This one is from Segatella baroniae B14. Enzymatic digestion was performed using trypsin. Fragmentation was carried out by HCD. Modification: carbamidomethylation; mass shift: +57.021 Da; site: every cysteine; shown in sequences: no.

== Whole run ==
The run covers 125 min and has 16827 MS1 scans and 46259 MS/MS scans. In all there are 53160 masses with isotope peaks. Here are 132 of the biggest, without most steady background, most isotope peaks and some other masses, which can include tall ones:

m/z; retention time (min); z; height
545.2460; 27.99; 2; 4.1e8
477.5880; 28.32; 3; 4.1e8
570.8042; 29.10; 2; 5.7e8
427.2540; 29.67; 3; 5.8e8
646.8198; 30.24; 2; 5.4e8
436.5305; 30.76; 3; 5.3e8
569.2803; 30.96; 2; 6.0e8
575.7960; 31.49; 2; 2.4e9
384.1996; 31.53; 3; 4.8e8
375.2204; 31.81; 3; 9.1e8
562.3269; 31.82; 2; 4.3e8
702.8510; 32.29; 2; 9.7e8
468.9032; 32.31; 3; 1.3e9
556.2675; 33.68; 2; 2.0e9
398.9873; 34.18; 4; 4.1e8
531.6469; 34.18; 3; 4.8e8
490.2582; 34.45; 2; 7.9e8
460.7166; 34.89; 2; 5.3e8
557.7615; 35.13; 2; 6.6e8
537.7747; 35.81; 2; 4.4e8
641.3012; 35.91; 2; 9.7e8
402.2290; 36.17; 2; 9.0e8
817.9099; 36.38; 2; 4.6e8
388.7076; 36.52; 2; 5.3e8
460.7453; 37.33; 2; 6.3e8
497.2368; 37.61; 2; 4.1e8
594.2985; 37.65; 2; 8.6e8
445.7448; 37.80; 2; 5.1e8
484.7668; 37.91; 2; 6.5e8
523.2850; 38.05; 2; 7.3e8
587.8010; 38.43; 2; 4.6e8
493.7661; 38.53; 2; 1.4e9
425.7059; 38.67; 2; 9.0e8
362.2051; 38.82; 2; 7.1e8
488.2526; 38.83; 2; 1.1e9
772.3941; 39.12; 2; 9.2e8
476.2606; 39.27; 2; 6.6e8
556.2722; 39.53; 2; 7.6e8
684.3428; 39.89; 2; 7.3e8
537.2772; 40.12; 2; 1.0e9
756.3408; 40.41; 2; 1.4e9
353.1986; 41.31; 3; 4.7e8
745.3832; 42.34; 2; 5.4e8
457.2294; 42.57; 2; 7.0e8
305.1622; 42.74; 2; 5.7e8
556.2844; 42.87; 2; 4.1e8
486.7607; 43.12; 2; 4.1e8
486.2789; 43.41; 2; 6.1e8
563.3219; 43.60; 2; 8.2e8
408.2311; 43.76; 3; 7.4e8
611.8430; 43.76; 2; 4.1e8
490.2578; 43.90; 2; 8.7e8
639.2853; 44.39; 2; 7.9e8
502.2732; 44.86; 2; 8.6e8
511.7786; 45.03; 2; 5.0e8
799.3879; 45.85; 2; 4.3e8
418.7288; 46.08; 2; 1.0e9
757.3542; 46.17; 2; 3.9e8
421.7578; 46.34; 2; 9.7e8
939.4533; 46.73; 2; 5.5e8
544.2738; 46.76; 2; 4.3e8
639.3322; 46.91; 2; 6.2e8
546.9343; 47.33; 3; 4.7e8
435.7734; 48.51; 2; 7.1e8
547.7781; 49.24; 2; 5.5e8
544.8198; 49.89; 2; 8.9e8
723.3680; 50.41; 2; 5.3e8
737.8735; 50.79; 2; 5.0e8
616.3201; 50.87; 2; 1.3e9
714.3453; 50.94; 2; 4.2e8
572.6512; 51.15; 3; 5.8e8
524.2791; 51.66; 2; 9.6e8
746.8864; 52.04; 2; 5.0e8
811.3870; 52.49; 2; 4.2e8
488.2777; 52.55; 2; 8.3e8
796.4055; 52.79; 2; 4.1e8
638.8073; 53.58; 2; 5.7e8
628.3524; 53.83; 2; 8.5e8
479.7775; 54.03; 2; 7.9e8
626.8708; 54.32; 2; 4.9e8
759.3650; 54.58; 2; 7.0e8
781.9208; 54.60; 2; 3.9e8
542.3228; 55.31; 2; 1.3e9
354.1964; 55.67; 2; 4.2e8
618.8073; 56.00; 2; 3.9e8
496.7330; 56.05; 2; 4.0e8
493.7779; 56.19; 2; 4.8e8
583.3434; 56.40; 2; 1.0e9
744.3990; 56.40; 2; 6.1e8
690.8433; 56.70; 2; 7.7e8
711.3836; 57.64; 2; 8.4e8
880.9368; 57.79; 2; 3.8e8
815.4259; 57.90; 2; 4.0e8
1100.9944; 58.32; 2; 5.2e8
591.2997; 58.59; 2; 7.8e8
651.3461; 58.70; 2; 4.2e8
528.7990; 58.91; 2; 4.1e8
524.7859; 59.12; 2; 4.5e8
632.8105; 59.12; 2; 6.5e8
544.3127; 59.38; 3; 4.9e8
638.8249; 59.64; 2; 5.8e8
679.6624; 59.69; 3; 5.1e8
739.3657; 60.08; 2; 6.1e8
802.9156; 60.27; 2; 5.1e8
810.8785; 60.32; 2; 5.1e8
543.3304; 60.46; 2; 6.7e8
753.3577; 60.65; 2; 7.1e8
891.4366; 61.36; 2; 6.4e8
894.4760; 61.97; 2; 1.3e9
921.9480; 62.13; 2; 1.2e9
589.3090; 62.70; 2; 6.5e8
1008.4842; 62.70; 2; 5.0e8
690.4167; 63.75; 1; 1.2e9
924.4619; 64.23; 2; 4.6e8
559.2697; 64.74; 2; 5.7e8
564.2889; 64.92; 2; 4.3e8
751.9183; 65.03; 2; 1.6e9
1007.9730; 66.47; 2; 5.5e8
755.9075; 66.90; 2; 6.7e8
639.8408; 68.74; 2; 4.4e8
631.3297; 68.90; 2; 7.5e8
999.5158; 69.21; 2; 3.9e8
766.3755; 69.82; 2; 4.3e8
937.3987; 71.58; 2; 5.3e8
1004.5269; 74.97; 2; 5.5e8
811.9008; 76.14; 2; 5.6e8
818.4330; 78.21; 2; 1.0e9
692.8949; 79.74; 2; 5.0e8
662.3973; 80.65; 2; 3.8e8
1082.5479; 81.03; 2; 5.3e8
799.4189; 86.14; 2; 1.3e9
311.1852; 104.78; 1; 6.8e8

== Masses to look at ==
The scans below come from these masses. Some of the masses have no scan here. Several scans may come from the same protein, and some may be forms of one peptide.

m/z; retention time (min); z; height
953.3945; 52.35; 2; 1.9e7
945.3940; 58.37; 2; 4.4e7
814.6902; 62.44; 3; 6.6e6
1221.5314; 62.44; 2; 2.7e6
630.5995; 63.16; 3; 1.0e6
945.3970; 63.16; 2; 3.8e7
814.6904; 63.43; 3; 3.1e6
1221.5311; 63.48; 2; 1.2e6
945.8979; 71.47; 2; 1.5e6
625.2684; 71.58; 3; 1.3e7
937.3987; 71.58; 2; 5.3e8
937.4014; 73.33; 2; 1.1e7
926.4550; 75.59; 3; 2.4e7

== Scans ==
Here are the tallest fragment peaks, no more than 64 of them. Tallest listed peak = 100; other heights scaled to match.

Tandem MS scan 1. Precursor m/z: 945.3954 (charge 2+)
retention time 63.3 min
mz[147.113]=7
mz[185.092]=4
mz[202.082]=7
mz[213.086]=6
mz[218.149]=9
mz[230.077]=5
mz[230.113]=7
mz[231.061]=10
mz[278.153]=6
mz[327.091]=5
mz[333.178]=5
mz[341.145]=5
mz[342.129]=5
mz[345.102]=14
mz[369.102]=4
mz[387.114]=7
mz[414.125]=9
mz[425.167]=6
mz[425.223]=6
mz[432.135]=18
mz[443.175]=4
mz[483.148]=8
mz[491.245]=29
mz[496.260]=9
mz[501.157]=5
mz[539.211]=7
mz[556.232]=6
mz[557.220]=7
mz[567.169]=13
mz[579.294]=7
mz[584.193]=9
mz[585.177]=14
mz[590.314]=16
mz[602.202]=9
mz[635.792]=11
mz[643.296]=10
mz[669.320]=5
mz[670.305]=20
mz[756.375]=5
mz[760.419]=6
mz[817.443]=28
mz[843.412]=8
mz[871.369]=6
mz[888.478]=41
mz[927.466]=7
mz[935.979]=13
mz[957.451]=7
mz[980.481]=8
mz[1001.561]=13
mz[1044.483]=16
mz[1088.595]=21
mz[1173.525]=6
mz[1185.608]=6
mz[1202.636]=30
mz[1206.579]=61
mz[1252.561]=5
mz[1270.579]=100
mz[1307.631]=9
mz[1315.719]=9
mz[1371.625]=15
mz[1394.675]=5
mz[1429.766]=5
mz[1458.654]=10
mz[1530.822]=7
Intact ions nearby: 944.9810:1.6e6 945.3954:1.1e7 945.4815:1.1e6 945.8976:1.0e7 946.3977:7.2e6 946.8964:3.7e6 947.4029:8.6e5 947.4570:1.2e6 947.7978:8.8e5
Top hit: DDNSSTPESNSLM(ox)AFMK
Chance of being right: 99%
Source protein: Putative lipoprotein (PBR_0668, D8DZR1, Segatella baroniae)
Assignments:
147.113 → y1+
231.061 → b2+
278.153 → y2+
327.091 → b3-H2O+
345.102 → b3+
414.125 → b4-H2O+
425.223 → y3+
432.135 → b4+
496.260 → y4+
501.157 → b5-H2O+
579.294 → y5-CH4SO+
602.202 → b6-H2O+
635.792 → y11++
643.296 → y5+
756.375 → y6+
843.412 → y7+
957.451 → y8+
980.481 → y9-CH4SO+
1044.483 → y9+
1173.525 → y10+
1206.579 → y11-CH4SO+
1252.561 → y11-H2O+
1270.579 → y11+
1307.631 → y12-CH4SO+
1371.625 → y12+
1458.654 → y13+
Looks chimeric with: QTETNLNSIAGGLVGTDAK, 2+, precursor 944.98. Ions: y2+ 218.149, b2+ 230.113, y3+ 333.178, y5+ 491.245, y6+ 590.314, y8+ 760.419, y9+ 817.443, y10+ 888.478, y11+ 1001.561, y12+ 1088.595, y13+ 1202.636, y14+ 1315.719, y15+ 1429.766

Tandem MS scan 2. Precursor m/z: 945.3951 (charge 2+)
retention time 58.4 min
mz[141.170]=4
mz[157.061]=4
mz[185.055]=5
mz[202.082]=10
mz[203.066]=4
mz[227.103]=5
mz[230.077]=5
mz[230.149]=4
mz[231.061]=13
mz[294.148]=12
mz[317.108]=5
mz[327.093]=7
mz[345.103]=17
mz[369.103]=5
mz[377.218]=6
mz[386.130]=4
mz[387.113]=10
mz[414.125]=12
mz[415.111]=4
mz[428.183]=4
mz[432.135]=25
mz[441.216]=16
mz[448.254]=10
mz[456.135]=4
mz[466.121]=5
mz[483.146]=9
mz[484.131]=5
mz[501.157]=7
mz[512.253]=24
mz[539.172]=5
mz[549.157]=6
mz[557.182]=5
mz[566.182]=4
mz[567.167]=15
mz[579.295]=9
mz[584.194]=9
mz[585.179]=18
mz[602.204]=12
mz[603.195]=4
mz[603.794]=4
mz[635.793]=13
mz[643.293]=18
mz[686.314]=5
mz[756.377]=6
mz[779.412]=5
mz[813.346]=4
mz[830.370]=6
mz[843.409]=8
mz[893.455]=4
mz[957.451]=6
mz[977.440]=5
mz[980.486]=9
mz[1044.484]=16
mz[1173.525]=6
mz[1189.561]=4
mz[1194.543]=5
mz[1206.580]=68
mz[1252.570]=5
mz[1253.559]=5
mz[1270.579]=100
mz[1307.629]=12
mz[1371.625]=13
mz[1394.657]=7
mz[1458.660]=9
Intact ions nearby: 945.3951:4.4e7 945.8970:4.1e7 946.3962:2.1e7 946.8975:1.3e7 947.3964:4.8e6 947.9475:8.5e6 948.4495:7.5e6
Same precursor as scan 1, but 5 min earlier. A modification may sit on another residue here, which would move the fragments between the two sites. The peaks in common include that scan's y7+, y8+, y9+, y10+, y11+, y11++, y12+ and y13+.
Top hit: DDNSSTPESNSLMAFM(ox)K
Chance of being right: 99%
Source protein: Putative lipoprotein (PBR_0668, D8DZR1, Segatella baroniae)
Assignments:
202.082 → internal NS
203.066 → a2+
227.103 → internal PE
230.077 → internal DN
230.149 → y2-CH4SO+
231.061 → b2+
294.148 → y2+
317.108 → a3+
327.093 → b3-H2O+
345.103 → b3+
377.218 → y3-CH4SO+
414.125 → b4-H2O+
415.111 → b4-NH3+
432.135 → b4+
441.216 → y3+
448.254 → y4-CH4SO+
501.157 → b5-H2O+
512.253 → y4+
579.295 → y5-CH4SO+
602.204 → b6-H2O+
603.794 → y11-CH4SO++
635.793 → y11++
643.293 → y5+
686.314 → y12++
756.377 → y6+
779.412 → y7-CH4SO+
830.370 → y15++
843.409 → y7+
893.455 → y8-CH4SO+
957.451 → y8+
980.486 → y9-CH4SO+
1044.484 → y9+
1173.525 → y10+
1206.580 → y11-CH4SO+
1252.570 → y11-H2O+
1253.559 → y11-NH3+
1270.579 → y11+
1307.629 → y12-CH4SO+
1371.625 → y12+
1394.657 → y13-CH4SO+
1458.660 → y13+

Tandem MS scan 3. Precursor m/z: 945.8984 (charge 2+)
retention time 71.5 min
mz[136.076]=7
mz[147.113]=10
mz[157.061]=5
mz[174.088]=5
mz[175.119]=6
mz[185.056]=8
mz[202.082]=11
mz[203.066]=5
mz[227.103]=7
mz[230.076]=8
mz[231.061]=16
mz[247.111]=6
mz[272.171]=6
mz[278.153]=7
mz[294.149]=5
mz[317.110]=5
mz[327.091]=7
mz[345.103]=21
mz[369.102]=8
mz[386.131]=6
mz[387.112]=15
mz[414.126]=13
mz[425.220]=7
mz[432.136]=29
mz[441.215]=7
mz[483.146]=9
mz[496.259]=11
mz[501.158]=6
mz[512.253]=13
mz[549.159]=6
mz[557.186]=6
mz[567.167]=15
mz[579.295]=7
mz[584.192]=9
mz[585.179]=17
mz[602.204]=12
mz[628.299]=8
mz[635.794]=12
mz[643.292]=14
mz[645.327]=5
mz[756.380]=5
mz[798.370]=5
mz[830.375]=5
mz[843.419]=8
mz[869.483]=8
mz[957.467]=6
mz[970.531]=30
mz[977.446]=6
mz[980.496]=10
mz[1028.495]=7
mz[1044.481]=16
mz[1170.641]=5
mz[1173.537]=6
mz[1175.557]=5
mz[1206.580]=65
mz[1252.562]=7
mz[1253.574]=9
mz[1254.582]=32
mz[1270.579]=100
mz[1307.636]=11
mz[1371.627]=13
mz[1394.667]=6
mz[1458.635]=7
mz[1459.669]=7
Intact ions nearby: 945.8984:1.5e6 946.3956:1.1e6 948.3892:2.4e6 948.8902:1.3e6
Top hit: DDNSSTPESNSLMAFM(ox)K as its M+1 isotope
Chance of being right: 80%
Runners-up: DDNSSTPESNSLM(ox)AFMK as its M+1 isotope, 20%
Positional isomers that this scan does not fully resolve.
Source protein: Putative lipoprotein (PBR_0668, D8DZR1, Segatella baroniae)
Assignments for the first candidate:
147.113 → y1+
174.088 → internal NS-CO
202.082 → internal NS
203.066 → a2+
227.103 → internal PE
230.076 → internal DN
231.061 → b2+
294.149 → y2+
317.110 → a3+
327.091 → b3-H2O+
345.103 → b3+
414.126 → b4-H2O+
432.136 → b4+
441.215 → y3+
501.158 → b5-H2O+
512.253 → y4+
579.295 → y5-CH4SO+
602.204 → b6-H2O+
635.794 → y11++
643.292 → y5+
756.380 → y6+
798.370 → y15-CH4SO++
830.375 → y15++
843.419 → y7+
1044.481 → y9+
1173.537 → y10+
1206.580 → y11-CH4SO+
1252.562 → y11-H2O+
1253.574 → y11-H2O+ isotope
1270.579 → y11+
1307.636 → y12-CH4SO+
1371.627 → y12+
1394.667 → y13-CH4SO+

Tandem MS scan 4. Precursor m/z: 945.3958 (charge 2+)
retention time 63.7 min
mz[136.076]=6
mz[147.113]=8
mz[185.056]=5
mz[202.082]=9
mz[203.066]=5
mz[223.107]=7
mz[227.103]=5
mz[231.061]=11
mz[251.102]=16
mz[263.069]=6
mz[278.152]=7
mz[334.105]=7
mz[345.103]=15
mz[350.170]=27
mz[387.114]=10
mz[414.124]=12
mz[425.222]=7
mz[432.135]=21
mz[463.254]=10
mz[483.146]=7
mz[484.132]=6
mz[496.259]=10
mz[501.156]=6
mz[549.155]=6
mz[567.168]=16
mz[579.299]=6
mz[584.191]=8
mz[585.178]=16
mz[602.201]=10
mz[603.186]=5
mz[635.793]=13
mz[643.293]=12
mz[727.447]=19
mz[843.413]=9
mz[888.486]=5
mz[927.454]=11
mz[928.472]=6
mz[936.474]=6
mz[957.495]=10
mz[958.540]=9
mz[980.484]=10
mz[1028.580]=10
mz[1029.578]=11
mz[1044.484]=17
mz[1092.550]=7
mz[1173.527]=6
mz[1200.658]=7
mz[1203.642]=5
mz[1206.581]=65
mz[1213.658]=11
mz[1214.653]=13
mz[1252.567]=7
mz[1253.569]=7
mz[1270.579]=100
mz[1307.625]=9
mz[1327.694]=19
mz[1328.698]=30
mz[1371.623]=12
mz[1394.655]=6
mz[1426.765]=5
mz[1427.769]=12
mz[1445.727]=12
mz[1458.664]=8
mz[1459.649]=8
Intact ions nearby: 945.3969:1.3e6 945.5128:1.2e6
Same precursor as scan 1 and at about the same time. The peaks in common include scan 1's y5+, y7+, y9+, y10+, y11+, y11++, y12+ and y13+.
Top hit: DDNSSTPESNSLM(ox)AFMK
Chance of being right: 99%
Source protein: Putative lipoprotein (PBR_0668, D8DZR1, Segatella baroniae)
Assignments:
147.113 → y1+
203.066 → a2+
231.061 → b2+
278.152 → y2+
345.103 → b3+
414.124 → b4-H2O+
425.222 → y3+
432.135 → b4+
496.259 → y4+
501.156 → b5-H2O+
579.299 → y5-CH4SO+
602.201 → b6-H2O+
603.186 → b6-NH3+
635.793 → y11++
643.293 → y5+
843.413 → y7+
980.484 → y9-CH4SO+
1044.484 → y9+
1173.527 → y10+
1206.581 → y11-CH4SO+
1252.567 → y11-H2O+
1253.569 → y11-H2O+ isotope
1270.579 → y11+
1307.625 → y12-CH4SO+
1371.623 → y12+
1394.655 → y13-CH4SO+
1458.664 → y13+

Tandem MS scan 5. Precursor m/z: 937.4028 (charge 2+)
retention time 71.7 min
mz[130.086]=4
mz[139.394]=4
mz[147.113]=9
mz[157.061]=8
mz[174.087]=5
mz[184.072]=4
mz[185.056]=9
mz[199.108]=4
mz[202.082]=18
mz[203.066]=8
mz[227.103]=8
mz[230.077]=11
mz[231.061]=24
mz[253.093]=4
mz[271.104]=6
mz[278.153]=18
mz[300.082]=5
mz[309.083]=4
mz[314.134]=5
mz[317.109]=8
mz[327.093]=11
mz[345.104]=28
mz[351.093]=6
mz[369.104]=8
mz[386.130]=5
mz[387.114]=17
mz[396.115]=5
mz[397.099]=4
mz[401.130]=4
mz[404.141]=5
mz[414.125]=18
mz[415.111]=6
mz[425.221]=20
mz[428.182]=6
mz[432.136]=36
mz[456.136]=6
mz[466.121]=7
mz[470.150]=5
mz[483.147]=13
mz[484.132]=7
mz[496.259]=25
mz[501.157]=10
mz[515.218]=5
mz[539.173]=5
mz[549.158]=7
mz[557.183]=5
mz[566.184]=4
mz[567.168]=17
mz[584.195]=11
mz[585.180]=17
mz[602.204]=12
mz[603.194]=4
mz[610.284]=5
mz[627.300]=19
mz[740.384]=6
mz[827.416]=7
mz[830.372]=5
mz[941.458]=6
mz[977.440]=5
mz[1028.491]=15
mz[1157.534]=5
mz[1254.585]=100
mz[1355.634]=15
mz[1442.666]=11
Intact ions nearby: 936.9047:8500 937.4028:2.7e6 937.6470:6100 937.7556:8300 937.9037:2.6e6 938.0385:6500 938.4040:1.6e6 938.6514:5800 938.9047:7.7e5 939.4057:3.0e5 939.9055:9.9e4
Against scan 2, the neutral mass is about 15.98 Da lighter. Recurring here: scan 2's b2+, b3+ and b4+. Shifted by that mass: scan 2's y3+ to 425.221, y4+ to 496.259, y5+ to 627.300, y6+ to 740.384, y7+ to 827.416.
Top hit: DDNSSTPESNSLMAFMK
Chance of being right: 99%
Source protein: Putative lipoprotein (PBR_0668, D8DZR1, Segatella baroniae)
Assignments:
130.086 → y1-NH3+
147.113 → y1+
174.087 → internal NS-CO
184.072 → internal NS-H2O
199.108 → internal TP
202.082 → internal NS
203.066 → a2+
227.103 → internal PE
230.077 → internal DN
231.061 → b2+
278.153 → y2+
314.134 → internal PES
317.109 → a3+
327.093 → b3-H2O+
345.104 → b3+
404.141 → a4+
414.125 → b4-H2O+
415.111 → b4-NH3+
425.221 → y3+
432.136 → b4+
496.259 → y4+
501.157 → b5-H2O+
602.204 → b6-H2O+
603.194 → b6-NH3+
627.300 → y5+
740.384 → y6+
827.416 → y7+
941.458 → y8+
1028.491 → y9+
1157.534 → y10+
1254.585 → y11+
1355.634 → y12+
1442.666 → y13+

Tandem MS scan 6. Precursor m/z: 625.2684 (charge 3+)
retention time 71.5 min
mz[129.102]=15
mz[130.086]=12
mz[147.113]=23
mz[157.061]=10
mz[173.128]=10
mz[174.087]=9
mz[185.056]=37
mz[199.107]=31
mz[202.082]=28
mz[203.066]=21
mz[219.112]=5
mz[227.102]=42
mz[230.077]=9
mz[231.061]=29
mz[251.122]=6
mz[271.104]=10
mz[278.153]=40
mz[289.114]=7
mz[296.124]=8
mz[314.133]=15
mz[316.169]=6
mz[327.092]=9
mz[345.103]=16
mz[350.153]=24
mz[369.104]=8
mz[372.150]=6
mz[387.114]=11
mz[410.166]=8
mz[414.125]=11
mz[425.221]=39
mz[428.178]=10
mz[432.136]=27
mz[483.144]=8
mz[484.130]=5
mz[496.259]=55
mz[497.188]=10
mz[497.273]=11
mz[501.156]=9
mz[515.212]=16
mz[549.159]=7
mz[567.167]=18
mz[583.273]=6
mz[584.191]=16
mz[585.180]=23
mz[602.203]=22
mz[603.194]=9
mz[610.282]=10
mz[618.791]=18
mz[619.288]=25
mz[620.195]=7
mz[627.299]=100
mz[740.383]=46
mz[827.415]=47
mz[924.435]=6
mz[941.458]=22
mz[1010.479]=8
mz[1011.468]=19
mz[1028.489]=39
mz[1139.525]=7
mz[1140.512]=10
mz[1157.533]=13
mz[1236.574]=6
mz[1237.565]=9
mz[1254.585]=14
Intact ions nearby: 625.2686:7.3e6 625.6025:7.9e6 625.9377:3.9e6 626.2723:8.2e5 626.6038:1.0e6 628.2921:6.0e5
Same neutral mass as scan 5, in a different charge state and at about the same time. Recurring here: that scan's y4+, y5+, y6+, y7+, y8+, y9+, y10+ and y11+.
Top hit: DDNSSTPESNSLMAFMK
Chance of being right: 99%
Source protein: Putative lipoprotein (PBR_0668, D8DZR1, Segatella baroniae)
Assignments:
129.102 → y1-H2O+
130.086 → y1-NH3+
147.113 → y1+
174.087 → internal NS-CO
199.107 → internal TP
202.082 → internal NS
203.066 → a2+
219.112 → internal AF
227.102 → internal PE
230.077 → internal DN
231.061 → b2+
271.104 → internal NSS-H2O
278.153 → y2+
289.114 → internal NSS
296.124 → internal PES-H2O
314.133 → internal PES
316.169 → internal LMA
327.092 → b3-H2O+
345.103 → b3+
350.153 → internal MAF
414.125 → b4-H2O+
425.221 → y3+
428.178 → internal PESN
432.136 → b4+
496.259 → y4+
501.156 → b5-H2O+
515.212 → internal PESNS
602.203 → b6-H2O+
603.194 → b6-NH3+
618.791 → y11-H2O++
619.288 → y11-NH3++
627.299 → y5+
740.383 → y6+
827.415 → y7+
924.435 → y8-NH3+
941.458 → y8+
1010.479 → y9-H2O+
1011.468 → y9-NH3+
1028.489 → y9+
1139.525 → y10-H2O+
1140.512 → y10-NH3+
1157.533 → y10+
1236.574 → y11-H2O+
1237.565 → y11-NH3+
1254.585 → y11+

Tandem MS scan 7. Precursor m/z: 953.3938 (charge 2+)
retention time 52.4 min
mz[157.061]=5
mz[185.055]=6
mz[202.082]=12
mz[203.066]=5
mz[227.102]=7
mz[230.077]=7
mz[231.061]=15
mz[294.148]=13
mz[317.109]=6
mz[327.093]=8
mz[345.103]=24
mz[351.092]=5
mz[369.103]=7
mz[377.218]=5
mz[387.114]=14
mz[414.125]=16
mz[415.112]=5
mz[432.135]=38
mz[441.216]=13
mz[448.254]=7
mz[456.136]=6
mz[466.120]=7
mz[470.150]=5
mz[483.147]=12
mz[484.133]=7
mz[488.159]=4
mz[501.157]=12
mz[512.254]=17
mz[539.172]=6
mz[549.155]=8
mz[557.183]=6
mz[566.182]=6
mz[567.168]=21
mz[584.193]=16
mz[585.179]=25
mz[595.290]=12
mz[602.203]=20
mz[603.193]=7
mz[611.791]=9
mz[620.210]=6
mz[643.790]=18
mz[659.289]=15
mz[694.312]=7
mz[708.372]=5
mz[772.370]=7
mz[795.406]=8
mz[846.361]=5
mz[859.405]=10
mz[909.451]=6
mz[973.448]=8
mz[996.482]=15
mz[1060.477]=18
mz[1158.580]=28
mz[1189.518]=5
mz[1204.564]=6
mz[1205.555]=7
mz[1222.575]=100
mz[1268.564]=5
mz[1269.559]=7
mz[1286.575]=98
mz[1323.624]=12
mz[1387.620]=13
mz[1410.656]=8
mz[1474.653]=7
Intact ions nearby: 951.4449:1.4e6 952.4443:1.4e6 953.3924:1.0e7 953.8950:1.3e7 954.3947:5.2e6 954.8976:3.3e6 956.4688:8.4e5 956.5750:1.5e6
Compared with scan 4, the neutral mass is about 16.00 Da heavier. The peaks in common include that scan's b2+, b3+ and b4+. Shifted by that mass: that scan's y2+ to 294.148, y3+ to 441.216, y4+ to 512.254, y5+ to 659.289, y7+ to 859.405.
Top hit: DDNSSTPESNSLM(ox)AFM(ox)K
Chance of being right: 99%
Source protein: Putative lipoprotein (PBR_0668, D8DZR1, Segatella baroniae)
Assignments:
202.082 → internal NS
203.066 → a2+
227.102 → internal PE
230.077 → internal DN
231.061 → b2+
294.148 → y2+
317.109 → a3+
327.093 → b3-H2O+
345.103 → b3+
377.218 → y3-CH4SO+
414.125 → b4-H2O+
415.112 → b4-NH3+
432.135 → b4+
441.216 → y3+
448.254 → y4-CH4SO+
501.157 → b5-H2O+
512.254 → y4+
595.290 → y5-CH4SO+
602.203 → b6-H2O+
603.193 → b6-NH3+
611.791 → y11-CH4SO++
620.210 → b6+
643.790 → y11++
659.289 → y5+
694.312 → y12++
708.372 → y6-CH4SO+
772.370 → y6+
795.406 → y7-CH4SO+
859.405 → y7+
909.451 → y8-CH4SO+
973.448 → y8+
996.482 → y9-CH4SO+
1060.477 → y9+
1189.518 → y10+
1222.575 → y11-CH4SO+
1268.564 → y11-H2O+
1269.559 → y11-H2O+ isotope
1286.575 → y11+
1323.624 → y12-CH4SO+
1387.620 → y12+
1410.656 → y13-CH4SO+
1474.653 → y13+

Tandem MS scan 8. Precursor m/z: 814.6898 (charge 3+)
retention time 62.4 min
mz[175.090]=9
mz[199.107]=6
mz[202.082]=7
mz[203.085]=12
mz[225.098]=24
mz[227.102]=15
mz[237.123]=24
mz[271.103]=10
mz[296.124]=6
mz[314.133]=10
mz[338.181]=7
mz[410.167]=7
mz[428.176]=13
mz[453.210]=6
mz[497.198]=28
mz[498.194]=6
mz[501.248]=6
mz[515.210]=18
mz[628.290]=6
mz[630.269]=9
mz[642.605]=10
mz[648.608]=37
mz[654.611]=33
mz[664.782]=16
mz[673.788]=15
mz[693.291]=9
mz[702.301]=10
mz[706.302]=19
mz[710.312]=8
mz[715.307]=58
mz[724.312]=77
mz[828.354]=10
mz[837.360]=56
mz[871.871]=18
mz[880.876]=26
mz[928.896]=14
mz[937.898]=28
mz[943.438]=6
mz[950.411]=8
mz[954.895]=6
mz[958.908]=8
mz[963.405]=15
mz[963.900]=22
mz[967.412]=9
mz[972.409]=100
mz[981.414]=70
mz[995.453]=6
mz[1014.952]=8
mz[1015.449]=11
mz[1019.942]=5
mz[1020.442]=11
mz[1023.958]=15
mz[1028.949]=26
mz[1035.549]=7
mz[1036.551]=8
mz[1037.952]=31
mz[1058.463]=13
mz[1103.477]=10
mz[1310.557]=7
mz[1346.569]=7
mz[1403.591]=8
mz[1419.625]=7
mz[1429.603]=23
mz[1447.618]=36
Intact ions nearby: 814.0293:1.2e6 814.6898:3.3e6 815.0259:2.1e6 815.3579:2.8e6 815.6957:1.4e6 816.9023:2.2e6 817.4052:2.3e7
Top hit: HSLYGNRDDNSSTPESNSLMAF
Chance of being right: 99%
Source protein: Putative lipoprotein (PBR_0668, D8DZR1, Segatella baroniae)
Assignments:
175.090 → internal MA-CO
199.107 → internal TP
202.082 → internal NS
203.085 → internal MA
225.098 → b2+
227.102 → internal PE
237.123 → y2+
296.124 → internal PES-H2O
314.133 → internal PES
338.181 → b3+
428.176 → internal PESN
501.248 → b4+
515.210 → internal PESNS
628.290 → internal PESNSL
630.269 → b11++
664.782 → b12-H2O++
673.788 → b12++
702.301 → y19+++
715.307 → b13-H2O++
724.312 → b13++
828.354 → b15-H2O++
837.360 → b15++
871.871 → b16-H2O++
880.876 → b16++
928.896 → b17-H2O++
937.898 → b17++
943.438 → b8+
972.409 → b18-H2O++
981.414 → b18++
995.453 → y9+
1028.949 → b19-H2O++
1037.952 → b19++
1058.463 → b9+
1103.477 → b20++
1346.569 → b12+
1419.625 → a13+
1429.603 → b13-H2O+
1447.618 → b13+

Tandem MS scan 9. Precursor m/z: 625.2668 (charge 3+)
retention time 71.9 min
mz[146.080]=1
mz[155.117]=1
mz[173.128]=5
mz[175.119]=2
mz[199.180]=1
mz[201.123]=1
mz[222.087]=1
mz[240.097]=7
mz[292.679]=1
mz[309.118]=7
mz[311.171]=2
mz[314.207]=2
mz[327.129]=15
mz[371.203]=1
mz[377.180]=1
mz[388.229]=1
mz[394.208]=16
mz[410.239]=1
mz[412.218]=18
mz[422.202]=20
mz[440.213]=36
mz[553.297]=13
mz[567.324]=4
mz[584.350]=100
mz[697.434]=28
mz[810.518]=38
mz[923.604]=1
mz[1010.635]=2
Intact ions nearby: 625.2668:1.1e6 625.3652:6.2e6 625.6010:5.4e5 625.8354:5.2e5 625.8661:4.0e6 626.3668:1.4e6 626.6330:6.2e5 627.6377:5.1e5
Top hit: DDNSSTPESNSLMAFMK
Chance of being right: 60%
Source protein: Putative lipoprotein (PBR_0668, D8DZR1, Segatella baroniae), if the peptide is right
Assignments: no assignments

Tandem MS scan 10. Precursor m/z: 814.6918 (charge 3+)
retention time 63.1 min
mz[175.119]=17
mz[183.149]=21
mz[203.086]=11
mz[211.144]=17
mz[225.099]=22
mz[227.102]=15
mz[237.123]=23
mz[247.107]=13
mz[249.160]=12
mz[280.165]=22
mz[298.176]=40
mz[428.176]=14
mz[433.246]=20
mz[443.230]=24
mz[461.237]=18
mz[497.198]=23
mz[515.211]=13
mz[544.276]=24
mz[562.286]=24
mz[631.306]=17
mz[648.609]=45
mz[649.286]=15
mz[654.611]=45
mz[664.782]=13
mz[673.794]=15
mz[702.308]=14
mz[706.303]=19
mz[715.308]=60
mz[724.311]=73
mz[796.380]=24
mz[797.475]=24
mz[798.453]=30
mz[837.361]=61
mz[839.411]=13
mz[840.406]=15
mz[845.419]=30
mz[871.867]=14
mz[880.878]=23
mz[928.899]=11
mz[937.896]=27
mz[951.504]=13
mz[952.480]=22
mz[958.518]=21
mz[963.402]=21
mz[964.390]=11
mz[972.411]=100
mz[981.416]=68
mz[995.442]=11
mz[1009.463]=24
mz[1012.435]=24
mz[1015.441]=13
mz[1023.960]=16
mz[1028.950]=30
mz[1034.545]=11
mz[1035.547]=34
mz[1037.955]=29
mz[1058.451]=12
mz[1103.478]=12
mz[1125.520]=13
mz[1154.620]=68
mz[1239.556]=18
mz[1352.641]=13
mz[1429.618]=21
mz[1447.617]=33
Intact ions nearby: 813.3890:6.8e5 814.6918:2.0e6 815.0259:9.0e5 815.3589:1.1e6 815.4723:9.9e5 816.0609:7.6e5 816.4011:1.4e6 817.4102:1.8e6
The same precursor as scan 8. Recurring here: scan 8's b15++, b16++, b17++, b18++, b19++, b20++, y2+ and y9+.
Top hit: HSLYGNRDDNSSTPESNSLMAF
Chance of being right: 90%
Source protein: Putative lipoprotein (PBR_0668, D8DZR1, Segatella baroniae)
Assignments:
203.086 → internal MA
225.099 → b2+
227.102 → internal PE
237.123 → y2+
428.176 → internal PESN
515.211 → internal PESNS
664.782 → b12-H2O++
673.794 → b12++
715.308 → b13-H2O++
724.311 → b13++
837.361 → b15++
871.867 → b16-H2O++
880.878 → b16++
928.899 → b17-H2O++
937.896 → b17++
972.411 → b18-H2O++
981.416 → b18++
995.442 → y9+
1028.950 → b19-H2O++
1037.955 → b19++
1058.451 → b9+
1103.478 → b20++
1429.618 → b13-H2O+
1447.617 → b13+

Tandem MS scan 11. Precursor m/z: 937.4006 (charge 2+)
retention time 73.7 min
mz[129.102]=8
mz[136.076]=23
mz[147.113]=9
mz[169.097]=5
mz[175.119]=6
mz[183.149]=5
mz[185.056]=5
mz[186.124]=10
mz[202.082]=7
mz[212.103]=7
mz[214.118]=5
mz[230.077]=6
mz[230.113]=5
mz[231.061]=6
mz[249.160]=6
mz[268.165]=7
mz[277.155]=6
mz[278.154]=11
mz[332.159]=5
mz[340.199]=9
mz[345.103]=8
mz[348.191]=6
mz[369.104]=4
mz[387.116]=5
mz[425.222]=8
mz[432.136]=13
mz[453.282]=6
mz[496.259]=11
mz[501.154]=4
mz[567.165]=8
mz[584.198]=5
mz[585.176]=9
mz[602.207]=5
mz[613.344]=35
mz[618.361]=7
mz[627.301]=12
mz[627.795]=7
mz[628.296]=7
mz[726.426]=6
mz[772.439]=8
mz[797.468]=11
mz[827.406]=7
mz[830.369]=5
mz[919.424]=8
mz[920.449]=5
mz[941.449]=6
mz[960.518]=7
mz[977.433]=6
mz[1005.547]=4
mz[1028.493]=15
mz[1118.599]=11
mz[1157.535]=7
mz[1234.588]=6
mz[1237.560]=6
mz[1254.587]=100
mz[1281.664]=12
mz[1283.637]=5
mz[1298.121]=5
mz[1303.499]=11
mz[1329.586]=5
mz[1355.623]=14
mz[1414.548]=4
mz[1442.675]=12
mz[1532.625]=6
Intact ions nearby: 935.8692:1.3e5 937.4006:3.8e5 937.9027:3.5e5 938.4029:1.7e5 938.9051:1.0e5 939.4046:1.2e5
Same neutral mass as scan 6, in a different charge state, but 2 min later. Recurring here: that scan's y3+, y4+, y5+, y7+, y8+, y9+, y10+ and y11+.
Top hit: DDNSSTPESNSLMAFMK
Chance of being right: 99%
Source protein: Putative lipoprotein (PBR_0668, D8DZR1, Segatella baroniae)
Assignments:
129.102 → y1-H2O+
147.113 → y1+
202.082 → internal NS
230.077 → internal DN
231.061 → b2+
278.154 → y2+
345.103 → b3+
425.222 → y3+
432.136 → b4+
496.259 → y4+
501.154 → b5-H2O+
602.207 → b6-H2O+
627.301 → y5+
627.795 → y11++
628.296 → internal PESNSL
827.406 → y7+
941.449 → y8+
1028.493 → y9+
1157.535 → y10+
1237.560 → y11-NH3+
1254.587 → y11+
1355.623 → y12+
1442.675 → y13+

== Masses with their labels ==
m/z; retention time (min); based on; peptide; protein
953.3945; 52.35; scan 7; DDNSSTPESNSLM(ox)AFM(ox)K; Putative lipoprotein (D8DZR1)
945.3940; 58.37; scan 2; DDNSSTPESNSLMAFM(ox)K; Putative lipoprotein (D8DZR1)
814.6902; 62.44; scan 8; HSLYGNRDDNSSTPESNSLMAF; Putative lipoprotein (D8DZR1)
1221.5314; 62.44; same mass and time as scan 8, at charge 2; HSLYGNRDDNSSTPESNSLMAF; Putative lipoprotein (D8DZR1)
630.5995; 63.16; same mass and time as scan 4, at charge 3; DDNSSTPESNSLM(ox)AFMK; Putative lipoprotein (D8DZR1)
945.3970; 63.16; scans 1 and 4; DDNSSTPESNSLM(ox)AFMK; Putative lipoprotein (D8DZR1)
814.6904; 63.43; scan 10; HSLYGNRDDNSSTPESNSLMAF; Putative lipoprotein (D8DZR1)
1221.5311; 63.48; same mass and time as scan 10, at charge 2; HSLYGNRDDNSSTPESNSLMAF; Putative lipoprotein (D8DZR1)
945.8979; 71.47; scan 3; DDNSSTPESNSLMAFM(ox)K as its M+1 isotope (site uncertain); Putative lipoprotein (D8DZR1)
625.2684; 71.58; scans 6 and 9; DDNSSTPESNSLMAFMK; Putative lipoprotein (D8DZR1)
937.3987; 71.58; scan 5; DDNSSTPESNSLMAFMK; Putative lipoprotein (D8DZR1)
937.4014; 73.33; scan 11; DDNSSTPESNSLMAFMK; Putative lipoprotein (D8DZR1)
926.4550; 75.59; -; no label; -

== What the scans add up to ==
- Scans 1, 2, 3, 4, 5, 6, 7, 8, 10 and 11: 2 peptides of Putative lipoprotein (PBR_0668, D8DZR1, Segatella baroniae). These scans cover residues 344-367 of its 434 residues. Scan 9 may belong here too.